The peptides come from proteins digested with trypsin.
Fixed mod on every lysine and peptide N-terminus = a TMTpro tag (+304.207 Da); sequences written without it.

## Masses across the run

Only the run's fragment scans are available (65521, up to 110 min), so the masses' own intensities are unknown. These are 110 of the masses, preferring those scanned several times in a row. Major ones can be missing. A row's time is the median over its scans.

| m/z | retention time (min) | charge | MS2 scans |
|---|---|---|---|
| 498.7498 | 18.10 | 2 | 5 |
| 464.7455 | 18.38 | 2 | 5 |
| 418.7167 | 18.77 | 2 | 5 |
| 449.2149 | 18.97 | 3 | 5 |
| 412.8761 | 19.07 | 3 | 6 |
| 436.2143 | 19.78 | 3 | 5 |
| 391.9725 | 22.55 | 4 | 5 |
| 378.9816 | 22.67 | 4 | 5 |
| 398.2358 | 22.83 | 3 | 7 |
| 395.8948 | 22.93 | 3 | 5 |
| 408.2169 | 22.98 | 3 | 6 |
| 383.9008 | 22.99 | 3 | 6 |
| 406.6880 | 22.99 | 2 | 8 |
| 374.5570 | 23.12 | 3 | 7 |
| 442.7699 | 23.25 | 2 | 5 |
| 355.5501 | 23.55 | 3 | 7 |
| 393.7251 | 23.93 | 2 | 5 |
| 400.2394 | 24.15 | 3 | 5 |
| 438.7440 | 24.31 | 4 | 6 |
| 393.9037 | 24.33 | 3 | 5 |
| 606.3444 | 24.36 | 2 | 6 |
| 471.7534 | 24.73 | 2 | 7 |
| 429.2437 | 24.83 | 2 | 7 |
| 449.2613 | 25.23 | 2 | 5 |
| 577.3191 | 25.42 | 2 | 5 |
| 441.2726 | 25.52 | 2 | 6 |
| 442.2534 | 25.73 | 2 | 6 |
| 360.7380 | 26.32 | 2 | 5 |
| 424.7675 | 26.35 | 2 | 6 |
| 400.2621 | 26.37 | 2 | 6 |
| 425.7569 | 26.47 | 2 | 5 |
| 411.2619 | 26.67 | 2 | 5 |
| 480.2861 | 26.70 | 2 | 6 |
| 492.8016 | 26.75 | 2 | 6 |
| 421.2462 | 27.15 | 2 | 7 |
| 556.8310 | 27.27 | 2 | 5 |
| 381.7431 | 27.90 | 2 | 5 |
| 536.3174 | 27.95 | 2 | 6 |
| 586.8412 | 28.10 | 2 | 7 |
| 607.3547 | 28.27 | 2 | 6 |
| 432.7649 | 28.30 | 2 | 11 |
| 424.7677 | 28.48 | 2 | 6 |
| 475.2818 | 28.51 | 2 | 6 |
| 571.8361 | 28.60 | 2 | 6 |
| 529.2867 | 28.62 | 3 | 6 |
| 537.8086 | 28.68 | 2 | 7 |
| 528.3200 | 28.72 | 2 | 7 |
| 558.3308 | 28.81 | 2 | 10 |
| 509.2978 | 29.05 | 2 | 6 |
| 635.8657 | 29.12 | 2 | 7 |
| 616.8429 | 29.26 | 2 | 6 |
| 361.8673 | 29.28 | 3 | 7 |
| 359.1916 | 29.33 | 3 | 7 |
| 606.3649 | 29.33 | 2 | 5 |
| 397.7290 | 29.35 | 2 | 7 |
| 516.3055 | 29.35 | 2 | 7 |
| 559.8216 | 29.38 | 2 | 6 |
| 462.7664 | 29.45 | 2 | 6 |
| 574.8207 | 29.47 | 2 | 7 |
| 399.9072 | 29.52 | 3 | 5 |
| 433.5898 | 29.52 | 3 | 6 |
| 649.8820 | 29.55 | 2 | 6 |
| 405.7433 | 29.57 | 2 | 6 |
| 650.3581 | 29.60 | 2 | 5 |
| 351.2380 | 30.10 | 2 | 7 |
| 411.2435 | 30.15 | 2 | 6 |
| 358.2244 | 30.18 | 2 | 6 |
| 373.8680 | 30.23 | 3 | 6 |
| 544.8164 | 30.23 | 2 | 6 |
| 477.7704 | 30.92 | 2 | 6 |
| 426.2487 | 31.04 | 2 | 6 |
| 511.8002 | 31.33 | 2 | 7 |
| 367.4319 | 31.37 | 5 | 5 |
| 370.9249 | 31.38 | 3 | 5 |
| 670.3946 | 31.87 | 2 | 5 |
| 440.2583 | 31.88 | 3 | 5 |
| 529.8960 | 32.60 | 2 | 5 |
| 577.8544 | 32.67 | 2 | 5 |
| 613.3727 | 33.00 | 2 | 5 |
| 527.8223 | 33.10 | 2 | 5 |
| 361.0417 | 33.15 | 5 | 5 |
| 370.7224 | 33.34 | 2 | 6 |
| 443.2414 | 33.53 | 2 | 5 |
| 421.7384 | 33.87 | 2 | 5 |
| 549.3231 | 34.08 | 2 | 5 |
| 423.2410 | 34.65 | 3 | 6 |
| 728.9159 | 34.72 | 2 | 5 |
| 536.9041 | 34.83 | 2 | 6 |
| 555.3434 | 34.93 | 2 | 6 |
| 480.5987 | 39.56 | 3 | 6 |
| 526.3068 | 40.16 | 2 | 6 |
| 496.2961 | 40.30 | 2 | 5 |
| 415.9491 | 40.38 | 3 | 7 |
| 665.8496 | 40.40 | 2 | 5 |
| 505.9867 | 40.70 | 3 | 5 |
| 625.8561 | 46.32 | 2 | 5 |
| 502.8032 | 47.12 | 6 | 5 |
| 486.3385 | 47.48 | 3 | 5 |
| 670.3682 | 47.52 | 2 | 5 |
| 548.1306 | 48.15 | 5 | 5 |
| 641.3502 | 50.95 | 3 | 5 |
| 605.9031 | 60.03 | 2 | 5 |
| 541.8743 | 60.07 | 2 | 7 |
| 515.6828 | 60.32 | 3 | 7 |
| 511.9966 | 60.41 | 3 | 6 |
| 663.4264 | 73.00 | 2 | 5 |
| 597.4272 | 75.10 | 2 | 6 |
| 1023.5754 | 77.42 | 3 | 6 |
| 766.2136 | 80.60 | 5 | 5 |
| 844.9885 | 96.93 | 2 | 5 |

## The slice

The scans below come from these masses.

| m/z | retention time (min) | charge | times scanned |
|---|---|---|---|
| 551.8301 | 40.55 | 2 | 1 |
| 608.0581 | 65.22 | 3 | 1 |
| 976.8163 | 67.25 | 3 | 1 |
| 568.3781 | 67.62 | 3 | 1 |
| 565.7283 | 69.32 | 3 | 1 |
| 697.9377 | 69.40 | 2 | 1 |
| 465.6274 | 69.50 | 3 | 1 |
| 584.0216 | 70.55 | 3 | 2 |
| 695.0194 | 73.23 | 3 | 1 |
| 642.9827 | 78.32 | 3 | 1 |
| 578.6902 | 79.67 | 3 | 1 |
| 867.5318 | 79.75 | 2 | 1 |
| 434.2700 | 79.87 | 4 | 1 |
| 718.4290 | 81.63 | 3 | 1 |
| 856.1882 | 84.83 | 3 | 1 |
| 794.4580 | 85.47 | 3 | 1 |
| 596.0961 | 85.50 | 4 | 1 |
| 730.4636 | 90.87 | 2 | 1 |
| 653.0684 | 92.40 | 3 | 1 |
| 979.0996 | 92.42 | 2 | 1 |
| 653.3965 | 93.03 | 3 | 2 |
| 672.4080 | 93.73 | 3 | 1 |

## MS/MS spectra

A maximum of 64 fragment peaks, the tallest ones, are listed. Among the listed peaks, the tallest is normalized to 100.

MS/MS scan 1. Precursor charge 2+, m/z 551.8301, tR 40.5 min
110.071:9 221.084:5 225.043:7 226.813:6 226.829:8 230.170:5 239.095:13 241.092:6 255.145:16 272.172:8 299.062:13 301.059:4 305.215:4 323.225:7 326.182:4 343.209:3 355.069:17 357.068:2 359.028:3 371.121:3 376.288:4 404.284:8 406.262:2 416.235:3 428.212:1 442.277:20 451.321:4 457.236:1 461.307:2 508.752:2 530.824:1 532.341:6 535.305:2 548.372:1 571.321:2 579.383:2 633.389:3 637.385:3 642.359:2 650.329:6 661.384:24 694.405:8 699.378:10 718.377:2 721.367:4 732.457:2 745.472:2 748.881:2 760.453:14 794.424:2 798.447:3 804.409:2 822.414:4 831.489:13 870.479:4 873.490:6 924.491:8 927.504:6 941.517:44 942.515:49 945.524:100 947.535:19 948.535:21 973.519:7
ID: VGAEVAPR [99%]
Peak assignments: 255.145 (y2-NH3); 272.172 (y2); 305.215 (tag ion); 326.182 (y3-NH3); 343.209 (y3); 376.288 (a1); 404.284 (b1); 442.277 (y4); 461.307 (b2); 532.341 (b3); 571.321 (y5); 633.389 (a4); 642.359 (y6); 661.384 (b4); 699.378 (y7); 732.457 (a5); 760.453 (b5); 831.489 (b6)

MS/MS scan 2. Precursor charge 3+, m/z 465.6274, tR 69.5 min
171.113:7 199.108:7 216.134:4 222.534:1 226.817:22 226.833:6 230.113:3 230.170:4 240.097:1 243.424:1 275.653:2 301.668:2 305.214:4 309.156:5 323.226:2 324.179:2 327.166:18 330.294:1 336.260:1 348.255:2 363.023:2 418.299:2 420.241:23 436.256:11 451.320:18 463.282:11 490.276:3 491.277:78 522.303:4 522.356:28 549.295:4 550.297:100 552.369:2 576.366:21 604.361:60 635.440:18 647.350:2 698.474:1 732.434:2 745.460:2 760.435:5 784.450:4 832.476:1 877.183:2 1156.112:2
ID: MNPLLAK [99%]
Peak assignments: 305.214 (tag ion); 436.256 (b1); 451.320 (y1); 522.303 (a2); 522.356 (y2); 550.297 (b2); 635.440 (y3); 647.350 (b3); 732.434 (a4); 760.435 (b4)

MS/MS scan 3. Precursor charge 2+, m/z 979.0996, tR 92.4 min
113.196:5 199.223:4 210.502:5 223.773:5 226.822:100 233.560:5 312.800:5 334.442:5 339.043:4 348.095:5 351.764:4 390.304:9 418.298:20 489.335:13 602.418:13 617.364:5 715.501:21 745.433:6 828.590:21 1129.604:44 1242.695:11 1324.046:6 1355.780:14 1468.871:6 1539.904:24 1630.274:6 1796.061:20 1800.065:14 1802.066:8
ID: IALLLPLNGQAAVFGR [90%]
Peak assignments: 390.304 (a1); 418.298 (b1); 489.335 (b2); 602.418 (b3); 715.501 (b4); 828.590 (b5); 1129.604 (y11); 1242.695 (y12); 1355.780 (y13); 1468.871 (y14); 1539.904 (y15)

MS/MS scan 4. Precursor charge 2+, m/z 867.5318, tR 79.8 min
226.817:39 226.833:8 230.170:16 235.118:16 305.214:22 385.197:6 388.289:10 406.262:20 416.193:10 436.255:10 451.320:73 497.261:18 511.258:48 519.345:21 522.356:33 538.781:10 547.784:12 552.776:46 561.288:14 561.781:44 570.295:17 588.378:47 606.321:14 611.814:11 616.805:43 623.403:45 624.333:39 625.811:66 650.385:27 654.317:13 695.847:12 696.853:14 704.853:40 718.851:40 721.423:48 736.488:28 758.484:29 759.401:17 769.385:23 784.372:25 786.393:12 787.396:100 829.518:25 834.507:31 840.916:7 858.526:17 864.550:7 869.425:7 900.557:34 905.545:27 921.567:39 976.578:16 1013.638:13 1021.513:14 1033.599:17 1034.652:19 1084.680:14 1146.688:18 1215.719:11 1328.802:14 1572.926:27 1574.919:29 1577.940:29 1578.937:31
ID: TLMAIAAGLHK [99%]
Peak assignments: 305.214 (tag ion); 406.262 (b1); 451.320 (y1); 519.345 (b2); 588.378 (y2); 650.385 (b3); 721.423 (b4); 758.484 (y4); 829.518 (y5); 834.507 (b5); 858.526 (precursor-H2O++); 900.557 (y6); 905.545 (b6); 976.578 (b7); 1013.638 (y7); 1033.599 (b8); 1084.680 (y8); 1146.688 (b9); 1215.719 (y9); 1328.802 (y10)
Apparently also in the isolation window: MTSYPHTQWMLGQLTAK, 3+, precursor 867.80. Ions: 522.356 (y2); 623.403 (y3); 624.333 (b3); 736.488 (y4); 787.396 (b4); 864.550 (y5); 921.567 (y6); 1021.513 (b6); 1034.652 (y7)

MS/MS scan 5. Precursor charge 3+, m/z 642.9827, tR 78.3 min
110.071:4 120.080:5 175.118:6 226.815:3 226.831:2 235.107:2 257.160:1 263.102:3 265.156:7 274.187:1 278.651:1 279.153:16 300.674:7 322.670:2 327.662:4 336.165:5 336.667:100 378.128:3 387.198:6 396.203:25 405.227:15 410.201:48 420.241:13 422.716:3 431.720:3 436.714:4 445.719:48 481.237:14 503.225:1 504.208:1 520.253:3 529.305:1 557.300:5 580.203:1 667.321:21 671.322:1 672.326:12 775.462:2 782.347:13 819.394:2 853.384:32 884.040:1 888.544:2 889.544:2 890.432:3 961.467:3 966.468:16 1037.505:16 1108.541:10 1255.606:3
ID: DHDFAAIADFDMVR [99%]
Peak assignments: 110.071 (immonium H); 120.080 (immonium F); 175.118 (y1); 235.107 (internal DF-CO); 257.160 (y2-NH3); 263.102 (internal DF); 274.187 (y2); 279.153 (b2++); 327.662 (b3-H2O++); 336.667 (b3++); 378.128 (internal DFD); 405.227 (y3); 410.201 (b4++); 420.241 (b1); 436.714 (b5-H2O++); 445.719 (b5++); 481.237 (b6++); 503.225 (y4-NH3); 520.253 (y4); 529.305 (a2); 557.300 (b2); 667.321 (y5); 672.326 (b3); 782.347 (y6); 819.394 (b4); 853.384 (y7); 890.432 (b5); 961.467 (b6); 966.468 (y8); 1037.505 (y9); 1108.541 (y10); 1255.606 (y11)

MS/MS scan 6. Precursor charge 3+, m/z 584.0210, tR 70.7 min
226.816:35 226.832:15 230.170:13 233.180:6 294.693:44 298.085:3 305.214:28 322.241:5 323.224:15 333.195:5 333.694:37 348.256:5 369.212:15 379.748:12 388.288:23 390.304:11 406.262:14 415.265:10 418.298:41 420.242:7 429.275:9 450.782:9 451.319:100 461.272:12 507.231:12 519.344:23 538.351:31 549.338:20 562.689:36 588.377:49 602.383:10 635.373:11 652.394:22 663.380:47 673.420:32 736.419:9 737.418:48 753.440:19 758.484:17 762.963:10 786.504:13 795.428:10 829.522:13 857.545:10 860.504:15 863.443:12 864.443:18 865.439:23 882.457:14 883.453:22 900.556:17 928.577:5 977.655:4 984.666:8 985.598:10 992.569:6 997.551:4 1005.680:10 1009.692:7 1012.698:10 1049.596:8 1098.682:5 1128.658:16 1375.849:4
Compared with scan 4, the neutral mass is about 15.99 Da heavier. Recurring here: scan 4's b1, b2, y1, y2, y4, y5 and y6. Shifted by that mass: scan 4's b4 to 737.418, b7 to 992.569, b8 to 1049.596.
ID: TLM(ox)AIAAGLHK [99%]
Peak assignments: 294.693 (y2++); 305.214 (tag ion); 379.748 (y4++); 406.262 (b1); 415.265 (y5++); 450.782 (y6++); 451.319 (y1); 519.344 (b2); 562.689 (precursor-CH4SO+++); 588.377 (y2); 602.383 (b3-CH4SO); 673.420 (b4-CH4SO); 737.418 (b4); 758.484 (y4); 786.504 (b5-CH4SO); 829.522 (y5); 857.545 (b6-CH4SO); 900.556 (y6); 928.577 (b7-CH4SO); 985.598 (b8-CH4SO); 992.569 (b7); 1049.596 (b8); 1098.682 (b9-CH4SO)

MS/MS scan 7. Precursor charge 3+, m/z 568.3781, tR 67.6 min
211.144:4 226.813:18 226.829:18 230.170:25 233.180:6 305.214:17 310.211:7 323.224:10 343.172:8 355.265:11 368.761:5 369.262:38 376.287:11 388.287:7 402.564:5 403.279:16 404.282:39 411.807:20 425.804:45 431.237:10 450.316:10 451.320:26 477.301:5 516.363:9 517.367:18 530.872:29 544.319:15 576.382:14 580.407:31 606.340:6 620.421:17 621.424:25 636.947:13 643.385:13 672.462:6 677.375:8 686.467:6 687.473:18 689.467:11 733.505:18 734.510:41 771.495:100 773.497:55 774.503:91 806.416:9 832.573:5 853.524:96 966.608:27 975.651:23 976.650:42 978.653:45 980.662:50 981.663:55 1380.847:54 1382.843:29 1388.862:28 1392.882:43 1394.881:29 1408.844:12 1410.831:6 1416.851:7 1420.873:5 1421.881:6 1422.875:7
ID: KIPLVIANAR [99%]
Peak assignments: 305.214 (tag ion); 310.211 (internal PLV); 343.172 (y3-NH3); 369.262 (b1++); 425.804 (b2++); 431.237 (y4); 530.872 (b4++); 544.319 (y5); 580.407 (b5++); 636.947 (b6++); 643.385 (y6); 672.462 (b7++); 853.524 (y8); 966.608 (y9)

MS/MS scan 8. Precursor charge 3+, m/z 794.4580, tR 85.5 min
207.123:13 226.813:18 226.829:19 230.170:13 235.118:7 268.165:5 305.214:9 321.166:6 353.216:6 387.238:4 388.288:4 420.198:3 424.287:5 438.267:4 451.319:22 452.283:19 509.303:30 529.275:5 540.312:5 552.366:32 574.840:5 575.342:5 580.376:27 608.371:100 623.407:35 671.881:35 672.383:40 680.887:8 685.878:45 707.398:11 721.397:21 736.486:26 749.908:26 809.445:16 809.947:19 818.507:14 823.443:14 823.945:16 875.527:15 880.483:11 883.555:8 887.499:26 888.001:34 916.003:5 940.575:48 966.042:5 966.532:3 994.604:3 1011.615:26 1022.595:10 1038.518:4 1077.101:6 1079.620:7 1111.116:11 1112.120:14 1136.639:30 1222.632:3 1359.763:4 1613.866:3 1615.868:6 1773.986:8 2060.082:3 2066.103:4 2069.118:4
ID: FGVPLGFGGPHAGFLATK [99%]
Peak assignments: 207.123 (internal PH-CO); 235.118 (internal PH); 268.165 (internal PLG); 305.214 (tag ion); 424.287 (a1); 451.319 (y1); 452.283 (b1); 509.303 (b2); 529.275 (internal PLGFGG); 552.366 (y2); 574.840 (y8++); 575.342 (y8++ 13C); 580.376 (a3); 608.371 (b3); 623.407 (y3); 685.878 (b11++); 721.397 (b12++); 736.486 (y4); 749.908 (b13++); 818.507 (b5); 823.443 (b14++); 823.945 (b14++ 13C); 875.527 (b6); 883.555 (y5); 887.499 (y15++); 888.001 (y15++ 13C); 940.575 (y6); 994.604 (a7); 1011.615 (y7); 1022.595 (b7); 1079.620 (b8); 1136.639 (b9); 1359.763 (y11); 1773.986 (y15)

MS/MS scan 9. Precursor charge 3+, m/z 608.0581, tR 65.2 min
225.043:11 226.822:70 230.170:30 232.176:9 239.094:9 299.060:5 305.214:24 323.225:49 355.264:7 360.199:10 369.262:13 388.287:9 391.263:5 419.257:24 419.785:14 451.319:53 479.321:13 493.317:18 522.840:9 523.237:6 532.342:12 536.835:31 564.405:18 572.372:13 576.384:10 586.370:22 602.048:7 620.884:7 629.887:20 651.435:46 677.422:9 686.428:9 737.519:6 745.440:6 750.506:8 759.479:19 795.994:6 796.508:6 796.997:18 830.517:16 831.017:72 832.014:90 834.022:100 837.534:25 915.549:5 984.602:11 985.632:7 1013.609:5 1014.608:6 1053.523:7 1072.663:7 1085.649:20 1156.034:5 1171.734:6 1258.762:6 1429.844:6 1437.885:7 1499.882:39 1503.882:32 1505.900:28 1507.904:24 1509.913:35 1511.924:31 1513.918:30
ID: KTFSVSLK [99%]
Peak assignments: 305.214 (tag ion); 369.262 (b1++); 419.785 (b2++); 451.319 (y1); 493.317 (b3++); 536.835 (b4++); 564.405 (y2); 586.370 (b5++); 602.048 (precursor-H2O+++); 620.884 (b6-H2O++); 629.887 (b6++); 651.435 (y3); 677.422 (b7-H2O++); 686.428 (b7++); 737.519 (b1); 750.506 (y4); 837.534 (y5); 984.602 (y6); 985.632 (b3); 1072.663 (b4); 1085.649 (y7); 1171.734 (b5); 1258.762 (b6)

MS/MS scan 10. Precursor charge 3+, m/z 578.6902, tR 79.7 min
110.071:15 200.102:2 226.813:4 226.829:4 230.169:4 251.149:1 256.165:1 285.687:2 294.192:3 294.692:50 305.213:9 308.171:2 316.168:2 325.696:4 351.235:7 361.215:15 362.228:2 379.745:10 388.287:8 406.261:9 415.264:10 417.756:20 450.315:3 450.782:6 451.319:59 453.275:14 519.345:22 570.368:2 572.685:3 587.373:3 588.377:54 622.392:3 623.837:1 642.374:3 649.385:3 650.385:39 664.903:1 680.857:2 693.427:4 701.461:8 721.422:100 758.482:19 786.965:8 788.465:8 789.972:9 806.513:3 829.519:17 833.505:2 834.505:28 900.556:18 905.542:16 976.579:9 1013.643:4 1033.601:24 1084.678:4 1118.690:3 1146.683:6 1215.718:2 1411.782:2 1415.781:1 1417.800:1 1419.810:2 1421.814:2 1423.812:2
Same neutral mass as scan 4, in a different charge state and at about the same time. Shared peaks include that scan's y1, y2, y4, y5, y6, y7, y8 and y9.
ID: TLMAIAAGLHK [99%]
Peak assignments: 110.071 (immonium H); 200.102 (internal AAG); 251.149 (internal LH); 256.165 (internal AIA); 294.692 (y2++); 305.213 (tag ion); 308.171 (internal GLH); 316.168 (internal LMA); 351.235 (y3++); 362.228 (y8+++); 379.745 (y4++); 406.261 (b1); 415.264 (y5++); 450.782 (y6++); 451.319 (y1); 519.345 (b2); 570.368 (y2-H2O); 572.685 (precursor-H2O+++); 588.377 (y2); 622.392 (a3); 642.374 (b10++); 650.385 (b3); 664.903 (y10++); 693.427 (a4); 701.461 (y3); 721.422 (b4); 758.482 (y4); 806.513 (a5); 829.519 (y5); 834.505 (b5); 900.556 (y6); 905.542 (b6); 976.579 (b7); 1013.643 (y7); 1033.601 (b8); 1084.678 (y8); 1118.690 (a9); 1146.683 (b9); 1215.718 (y9)

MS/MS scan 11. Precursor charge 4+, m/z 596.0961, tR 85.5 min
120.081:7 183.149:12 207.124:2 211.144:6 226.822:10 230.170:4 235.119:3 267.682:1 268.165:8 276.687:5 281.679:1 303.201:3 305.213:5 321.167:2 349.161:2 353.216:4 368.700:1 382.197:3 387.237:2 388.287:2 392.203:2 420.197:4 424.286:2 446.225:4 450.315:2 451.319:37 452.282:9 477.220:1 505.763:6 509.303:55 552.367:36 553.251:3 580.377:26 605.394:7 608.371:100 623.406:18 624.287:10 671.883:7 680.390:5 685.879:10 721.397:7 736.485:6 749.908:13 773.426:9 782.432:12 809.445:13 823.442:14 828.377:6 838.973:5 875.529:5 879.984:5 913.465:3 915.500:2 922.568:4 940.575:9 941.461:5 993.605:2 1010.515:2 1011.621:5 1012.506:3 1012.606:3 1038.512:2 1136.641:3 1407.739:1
The same neutral mass as scan 8, at another charge and at about the same time. Recurring here: scan 8's b13++, b14++, y1, y2, y3, y4, y6 and y7.
ID: FGVPLGFGGPHAGFLATK [99%]
Peak assignments: 120.081 (immonium F); 183.149 (internal PL-CO); 207.124 (internal PH-CO); 211.144 (internal PL); 235.119 (internal PH); 267.682 (y2-H2O++); 268.165 (internal PLG); 276.687 (y2++); 303.201 (y3-H2O++); 305.213 (tag ion); 349.161 (internal GGPH); 424.286 (a1); 451.319 (y1); 452.282 (b1); 509.303 (b2); 552.367 (y2); 580.377 (a3); 605.394 (y3-H2O); 608.371 (b3); 623.406 (y3); 680.390 (y11++); 685.879 (b11++); 721.397 (b12++); 736.485 (y4); 749.908 (b13++); 773.426 (y13-H2O++); 782.432 (y13++); 823.442 (b14++); 838.973 (y14++); 875.529 (b6); 879.984 (b15++); 915.500 (b16++); 922.568 (y6-H2O); 940.575 (y6); 993.605 (y7-H2O); 1011.621 (y7); 1136.641 (b9)

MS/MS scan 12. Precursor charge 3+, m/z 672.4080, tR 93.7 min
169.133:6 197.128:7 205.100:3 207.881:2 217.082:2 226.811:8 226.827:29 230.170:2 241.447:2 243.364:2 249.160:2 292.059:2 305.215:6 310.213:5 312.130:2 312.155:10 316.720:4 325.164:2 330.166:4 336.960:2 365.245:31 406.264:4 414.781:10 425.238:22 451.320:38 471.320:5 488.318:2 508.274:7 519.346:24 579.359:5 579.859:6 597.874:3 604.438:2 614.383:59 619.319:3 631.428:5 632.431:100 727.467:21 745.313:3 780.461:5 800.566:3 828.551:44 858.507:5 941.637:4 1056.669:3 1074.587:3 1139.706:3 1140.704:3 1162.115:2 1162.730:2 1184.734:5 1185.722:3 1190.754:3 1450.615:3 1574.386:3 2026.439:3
ID: TLLPVLDTMLYK [99%]
Peak assignments: 169.133 (internal PV-CO); 197.128 (internal PV); 217.082 (internal DT); 305.215 (tag ion); 310.213 (internal LPV); 312.155 (internal LDT-H2O); 330.166 (internal LDT); 406.264 (b1); 425.238 (internal PVLD); 451.320 (y1); 519.346 (b2); 604.438 (a3); 614.383 (y2); 632.431 (b3); 727.467 (y3); 828.551 (b5); 858.507 (y4); 941.637 (b6); 1056.669 (b7); 1074.587 (y6); 1139.706 (b8-H2O); 1140.704 (b8-H2O 13C)

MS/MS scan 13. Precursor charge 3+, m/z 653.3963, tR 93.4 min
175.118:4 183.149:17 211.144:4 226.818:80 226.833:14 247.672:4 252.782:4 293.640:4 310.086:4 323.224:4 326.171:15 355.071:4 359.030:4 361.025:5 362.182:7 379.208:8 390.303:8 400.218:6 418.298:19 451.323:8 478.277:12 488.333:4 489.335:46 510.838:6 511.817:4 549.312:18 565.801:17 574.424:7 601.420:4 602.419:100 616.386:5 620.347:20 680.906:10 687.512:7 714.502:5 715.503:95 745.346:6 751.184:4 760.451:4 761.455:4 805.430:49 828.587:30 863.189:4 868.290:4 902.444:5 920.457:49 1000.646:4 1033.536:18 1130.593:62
Against scan 3, this peptide measures about 0.98 Da heavier. Shared peaks include scan 3's b1, b2, b3, b4 and b5. Shifted by that mass: that scan's y11 to 1130.593.
ID: IALLLPLN(deam)GQAAVFGR [99%]
Peak assignments: 175.118 (y1); 183.149 (internal LP-CO); 211.144 (internal LP); 326.171 (internal PLN(deam)); 362.182 (y3-NH3); 379.208 (y3); 390.303 (a1); 418.298 (b1); 478.277 (y4); 489.335 (b2); 549.312 (y5); 565.801 (y11++); 574.424 (a3); 602.419 (b3); 620.347 (y6); 687.512 (a4); 715.503 (b4); 805.430 (y8); 828.587 (b5); 920.457 (y9); 1033.536 (y10); 1130.593 (y11)

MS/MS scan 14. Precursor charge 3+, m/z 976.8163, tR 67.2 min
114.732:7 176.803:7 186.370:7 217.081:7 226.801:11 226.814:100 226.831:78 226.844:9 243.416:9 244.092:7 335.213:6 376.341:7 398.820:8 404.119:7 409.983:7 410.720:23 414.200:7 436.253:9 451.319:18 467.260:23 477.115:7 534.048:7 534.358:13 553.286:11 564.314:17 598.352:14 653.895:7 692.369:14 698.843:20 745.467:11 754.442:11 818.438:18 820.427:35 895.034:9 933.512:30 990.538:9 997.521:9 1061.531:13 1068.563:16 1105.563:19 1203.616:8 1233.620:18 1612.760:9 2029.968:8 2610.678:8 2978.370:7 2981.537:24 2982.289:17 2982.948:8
ID: MQQQLGDQYSELAANEGYM(ox)K [99%]
Peak assignments: 414.200 (internal QLGD); 436.253 (b1); 451.319 (y1); 534.358 (y2-CH4SO); 564.314 (b2); 598.352 (y2); 692.369 (b3); 754.442 (y4-CH4SO); 818.438 (y4); 820.427 (b4); 933.512 (b5); 990.538 (b6); 997.521 (y6-CH4SO); 1061.531 (y6); 1068.563 (y7-CH4SO); 1105.563 (b7); 1203.616 (y8); 1233.620 (b8); 1612.760 (b11)

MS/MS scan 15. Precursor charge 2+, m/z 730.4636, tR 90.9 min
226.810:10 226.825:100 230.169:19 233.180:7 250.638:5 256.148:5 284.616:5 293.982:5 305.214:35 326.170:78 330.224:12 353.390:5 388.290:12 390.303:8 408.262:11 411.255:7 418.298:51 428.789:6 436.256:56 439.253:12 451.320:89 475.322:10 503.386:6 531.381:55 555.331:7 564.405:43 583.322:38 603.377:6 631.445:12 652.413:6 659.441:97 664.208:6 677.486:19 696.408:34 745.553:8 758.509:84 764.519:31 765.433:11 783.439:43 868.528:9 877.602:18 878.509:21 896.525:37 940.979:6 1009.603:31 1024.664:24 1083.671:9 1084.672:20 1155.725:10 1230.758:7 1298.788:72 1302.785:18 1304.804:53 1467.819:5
ID: MFLSLLK [99%]
Peak assignments: 305.214 (tag ion); 408.262 (a1); 436.256 (b1); 451.320 (y1); 555.331 (a2); 564.405 (y2); 583.322 (b2); 677.486 (y3); 696.408 (b3); 764.519 (y4); 765.433 (b4-H2O); 783.439 (b4); 868.528 (a5); 877.602 (y5); 878.509 (b5-H2O); 896.525 (b5); 1009.603 (b6); 1024.664 (y6)

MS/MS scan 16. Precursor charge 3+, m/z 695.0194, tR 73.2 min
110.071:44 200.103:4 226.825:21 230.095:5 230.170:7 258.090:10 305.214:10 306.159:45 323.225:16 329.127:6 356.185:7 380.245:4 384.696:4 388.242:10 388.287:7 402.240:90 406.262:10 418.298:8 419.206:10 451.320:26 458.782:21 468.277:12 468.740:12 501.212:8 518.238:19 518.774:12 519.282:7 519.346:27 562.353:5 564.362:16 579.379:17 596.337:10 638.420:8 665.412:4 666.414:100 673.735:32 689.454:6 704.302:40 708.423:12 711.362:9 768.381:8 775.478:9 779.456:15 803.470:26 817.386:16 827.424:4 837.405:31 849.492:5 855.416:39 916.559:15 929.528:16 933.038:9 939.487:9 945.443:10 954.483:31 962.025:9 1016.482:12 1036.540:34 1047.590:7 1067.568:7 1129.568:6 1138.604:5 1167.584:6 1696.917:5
ID: YQDGSVLAQLGEPDMR [99%]
Peak assignments: 305.214 (tag ion); 306.159 (y2); 468.277 (b1); 501.212 (y4-NH3); 518.238 (y4); 596.337 (b2); 704.302 (y6); 711.362 (b3); 768.381 (b4); 817.386 (y7); 827.424 (a5); 837.405 (b5-H2O); 855.416 (b5); 945.443 (y8); 954.483 (b6); 1016.482 (y9); 1067.568 (b7); 1129.568 (y10); 1138.604 (b8)

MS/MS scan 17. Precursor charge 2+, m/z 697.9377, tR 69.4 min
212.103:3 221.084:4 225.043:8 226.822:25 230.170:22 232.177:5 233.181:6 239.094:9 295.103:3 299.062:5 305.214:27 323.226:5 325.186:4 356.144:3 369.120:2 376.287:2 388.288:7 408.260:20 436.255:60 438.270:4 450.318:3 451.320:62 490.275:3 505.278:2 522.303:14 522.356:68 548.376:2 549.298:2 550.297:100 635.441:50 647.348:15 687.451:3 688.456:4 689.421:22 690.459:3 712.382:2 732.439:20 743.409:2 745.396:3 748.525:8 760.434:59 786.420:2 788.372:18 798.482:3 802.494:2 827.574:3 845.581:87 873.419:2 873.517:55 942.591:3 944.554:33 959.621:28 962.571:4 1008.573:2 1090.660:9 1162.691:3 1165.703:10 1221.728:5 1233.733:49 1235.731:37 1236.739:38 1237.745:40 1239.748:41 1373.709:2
The same neutral mass as scan 2, at another charge and at about the same time. The peaks in common include scan 2's b1, b2, b3, b4, y1, y2 and y3.
ID: MNPLLAK [99%]
Peak assignments: 212.103 (internal NP); 305.214 (tag ion); 325.186 (internal NPL); 408.260 (a1); 436.255 (b1); 438.270 (internal NPLL); 451.320 (y1); 522.303 (a2); 522.356 (y2); 550.297 (b2); 635.441 (y3); 647.348 (b3); 689.421 (precursor-NH3++); 732.439 (a4); 743.409 (b4-NH3); 748.525 (y4); 760.434 (b4); 845.581 (y5); 873.517 (b5); 942.591 (y6-NH3); 944.554 (b6); 959.621 (y6)

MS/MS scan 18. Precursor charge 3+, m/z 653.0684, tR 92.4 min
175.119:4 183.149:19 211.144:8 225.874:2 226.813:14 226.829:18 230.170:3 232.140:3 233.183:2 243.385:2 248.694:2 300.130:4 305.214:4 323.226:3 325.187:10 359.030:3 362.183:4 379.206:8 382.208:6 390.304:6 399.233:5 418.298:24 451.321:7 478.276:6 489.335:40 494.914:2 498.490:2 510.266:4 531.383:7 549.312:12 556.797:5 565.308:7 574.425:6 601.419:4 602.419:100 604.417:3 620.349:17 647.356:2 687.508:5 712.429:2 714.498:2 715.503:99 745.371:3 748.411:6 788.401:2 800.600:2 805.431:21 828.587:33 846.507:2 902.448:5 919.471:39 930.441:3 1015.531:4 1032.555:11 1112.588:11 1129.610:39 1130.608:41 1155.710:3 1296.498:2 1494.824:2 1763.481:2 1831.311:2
Same neutral mass as scan 3, at another charge and at about the same time. The peaks in common include that scan's b1, b2, b3, b4, b5 and y11.
ID: IALLLPLNGQAAVFGR [99%]
Peak assignments: 175.119 (y1); 183.149 (internal LP-CO); 211.144 (internal LP); 232.140 (y2); 300.130 (internal NGQ); 305.214 (tag ion); 325.187 (internal PLN); 362.183 (y3-NH3); 379.206 (y3); 382.208 (internal PLNG); 390.304 (a1); 418.298 (b1); 478.276 (y4); 489.335 (b2); 510.266 (internal PLNGQ); 549.312 (y5); 556.797 (y11-NH3++); 565.308 (y11++); 574.425 (a3); 602.419 (b3); 620.349 (y6); 687.508 (a4); 715.503 (b4); 748.411 (y7); 788.401 (y8-NH3); 805.431 (y8); 828.587 (b5); 902.448 (y9-NH3); 919.471 (y9); 1015.531 (y10-NH3); 1032.555 (y10); 1112.588 (y11-NH3); 1129.610 (y11); 1130.608 (y11 13C)

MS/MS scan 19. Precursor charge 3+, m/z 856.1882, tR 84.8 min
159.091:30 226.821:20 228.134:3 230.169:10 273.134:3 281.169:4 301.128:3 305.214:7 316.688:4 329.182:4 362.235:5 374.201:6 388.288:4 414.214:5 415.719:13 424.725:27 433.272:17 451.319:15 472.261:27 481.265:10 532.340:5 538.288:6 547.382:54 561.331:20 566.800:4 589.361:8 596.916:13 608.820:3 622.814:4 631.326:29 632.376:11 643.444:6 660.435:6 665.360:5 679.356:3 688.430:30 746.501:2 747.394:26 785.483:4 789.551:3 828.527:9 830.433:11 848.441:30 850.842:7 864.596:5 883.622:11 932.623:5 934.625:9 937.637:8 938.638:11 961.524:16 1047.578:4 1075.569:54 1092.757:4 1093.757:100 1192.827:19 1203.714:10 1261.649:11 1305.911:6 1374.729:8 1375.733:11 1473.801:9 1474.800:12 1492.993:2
ID: GAQADTLNWLVPLKK [99%]
Peak assignments: 159.091 (immonium W); 228.134 (internal LN); 273.134 (internal NW-CO); 301.128 (internal NW); 305.214 (tag ion); 329.182 (internal TLN); 362.235 (b1); 414.214 (internal LNW); 433.272 (b2); 451.319 (y1); 547.382 (y4++); 561.331 (b3); 596.916 (y5++); 643.444 (internal PLK); 746.501 (y7++); 747.394 (b5); 830.433 (b6-H2O); 848.441 (b6); 883.622 (y2); 961.524 (b7); 1047.578 (a8); 1075.569 (b8); 1093.757 (y4); 1192.827 (y5); 1261.649 (b9); 1305.911 (y6); 1374.729 (b10); 1375.733 (b10 13C); 1473.801 (b11); 1474.800 (b11 13C)

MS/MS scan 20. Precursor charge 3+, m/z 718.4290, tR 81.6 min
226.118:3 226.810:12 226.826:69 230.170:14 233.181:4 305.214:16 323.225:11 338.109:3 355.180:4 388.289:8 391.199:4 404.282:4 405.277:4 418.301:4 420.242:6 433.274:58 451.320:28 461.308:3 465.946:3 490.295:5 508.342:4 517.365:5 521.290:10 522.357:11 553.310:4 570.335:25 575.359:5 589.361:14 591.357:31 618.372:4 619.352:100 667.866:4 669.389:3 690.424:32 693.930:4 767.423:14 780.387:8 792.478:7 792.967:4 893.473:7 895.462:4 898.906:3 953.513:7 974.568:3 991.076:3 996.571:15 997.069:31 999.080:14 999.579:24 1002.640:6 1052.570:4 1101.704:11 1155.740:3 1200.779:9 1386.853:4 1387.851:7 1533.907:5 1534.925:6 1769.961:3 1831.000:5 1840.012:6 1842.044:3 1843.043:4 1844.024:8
ID: DTVFWVVKPQIGR [99%]
Peak assignments: 305.214 (tag ion); 420.242 (b1); 521.290 (b2); 553.310 (y5-NH3); 570.335 (y5); 693.930 (y9++); 767.423 (b4); 792.478 (b8++); 953.513 (b5); 1002.640 (y6); 1052.570 (b6); 1101.704 (y7); 1200.779 (y8); 1386.853 (y9); 1387.851 (y9 13C); 1533.907 (y10)

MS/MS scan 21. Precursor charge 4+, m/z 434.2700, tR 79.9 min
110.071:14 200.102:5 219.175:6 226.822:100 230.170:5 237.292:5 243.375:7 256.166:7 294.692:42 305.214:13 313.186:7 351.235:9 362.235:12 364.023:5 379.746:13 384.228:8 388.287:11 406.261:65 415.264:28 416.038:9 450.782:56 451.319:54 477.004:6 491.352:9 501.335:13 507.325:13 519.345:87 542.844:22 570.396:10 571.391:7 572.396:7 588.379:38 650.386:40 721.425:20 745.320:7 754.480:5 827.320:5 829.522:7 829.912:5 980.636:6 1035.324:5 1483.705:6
The same neutral mass as scan 4, in a different charge state and at about the same time. Recurring here: that scan's b1, b2, b3, b4, y1, y2 and y5.
ID: TLMAIAAGLHK [99%]
Peak assignments: 110.071 (immonium H); 200.102 (internal AAG); 256.166 (internal AIA); 294.692 (y2++); 305.214 (tag ion); 313.186 (internal IAAG); 351.235 (y3++); 362.235 (y8+++); 379.746 (y4++); 406.261 (b1); 415.264 (y5++); 450.782 (y6++); 451.319 (y1); 491.352 (a2); 501.335 (b2-H2O); 507.325 (y7++); 519.345 (b2); 542.844 (y8++); 588.379 (y2); 650.386 (b3); 721.425 (b4); 829.522 (y5)

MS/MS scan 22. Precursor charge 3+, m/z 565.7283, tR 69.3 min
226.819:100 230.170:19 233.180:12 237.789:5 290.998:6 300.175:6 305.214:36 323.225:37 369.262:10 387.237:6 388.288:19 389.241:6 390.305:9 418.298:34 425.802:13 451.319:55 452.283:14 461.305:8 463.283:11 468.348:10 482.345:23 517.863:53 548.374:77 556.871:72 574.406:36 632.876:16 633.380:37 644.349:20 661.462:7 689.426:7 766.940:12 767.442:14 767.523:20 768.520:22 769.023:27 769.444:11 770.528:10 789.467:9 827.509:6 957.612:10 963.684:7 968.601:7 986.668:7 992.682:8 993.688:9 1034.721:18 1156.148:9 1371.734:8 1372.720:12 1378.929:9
ID: KLLAIPK [98%]
Peak assignments: 305.214 (tag ion); 369.262 (b1++); 425.802 (b2++); 451.319 (y1); 482.345 (b3++); 517.863 (b4++); 548.374 (y2); 574.406 (b5++); 661.462 (y3); 963.684 (b3); 1034.721 (b4)

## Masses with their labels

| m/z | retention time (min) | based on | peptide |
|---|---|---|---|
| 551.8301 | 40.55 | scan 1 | VGAEVAPR |
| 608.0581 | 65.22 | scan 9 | KTFSVSLK |
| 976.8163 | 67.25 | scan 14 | MQQQLGDQYSELAANEGYM(ox)K |
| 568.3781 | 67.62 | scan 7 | KIPLVIANAR |
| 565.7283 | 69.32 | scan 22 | KLLAIPK |
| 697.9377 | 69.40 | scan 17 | MNPLLAK |
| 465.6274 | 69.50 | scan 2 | MNPLLAK |
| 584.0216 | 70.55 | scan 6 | TLM(ox)AIAAGLHK |
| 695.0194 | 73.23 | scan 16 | YQDGSVLAQLGEPDMR |
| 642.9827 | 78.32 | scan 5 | DHDFAAIADFDMVR |
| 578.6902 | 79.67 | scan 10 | TLMAIAAGLHK |
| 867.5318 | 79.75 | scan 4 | TLMAIAAGLHK |
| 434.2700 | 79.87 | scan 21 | TLMAIAAGLHK |
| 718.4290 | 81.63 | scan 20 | DTVFWVVKPQIGR |
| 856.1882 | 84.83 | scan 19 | GAQADTLNWLVPLKK |
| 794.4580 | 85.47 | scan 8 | FGVPLGFGGPHAGFLATK |
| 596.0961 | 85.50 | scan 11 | FGVPLGFGGPHAGFLATK |
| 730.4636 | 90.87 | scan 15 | MFLSLLK |
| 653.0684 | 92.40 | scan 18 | IALLLPLNGQAAVFGR |
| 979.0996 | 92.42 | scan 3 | IALLLPLNGQAAVFGR |
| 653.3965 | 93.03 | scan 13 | IALLLPLN(deam)GQAAVFGR |
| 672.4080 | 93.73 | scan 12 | TLLPVLDTMLYK |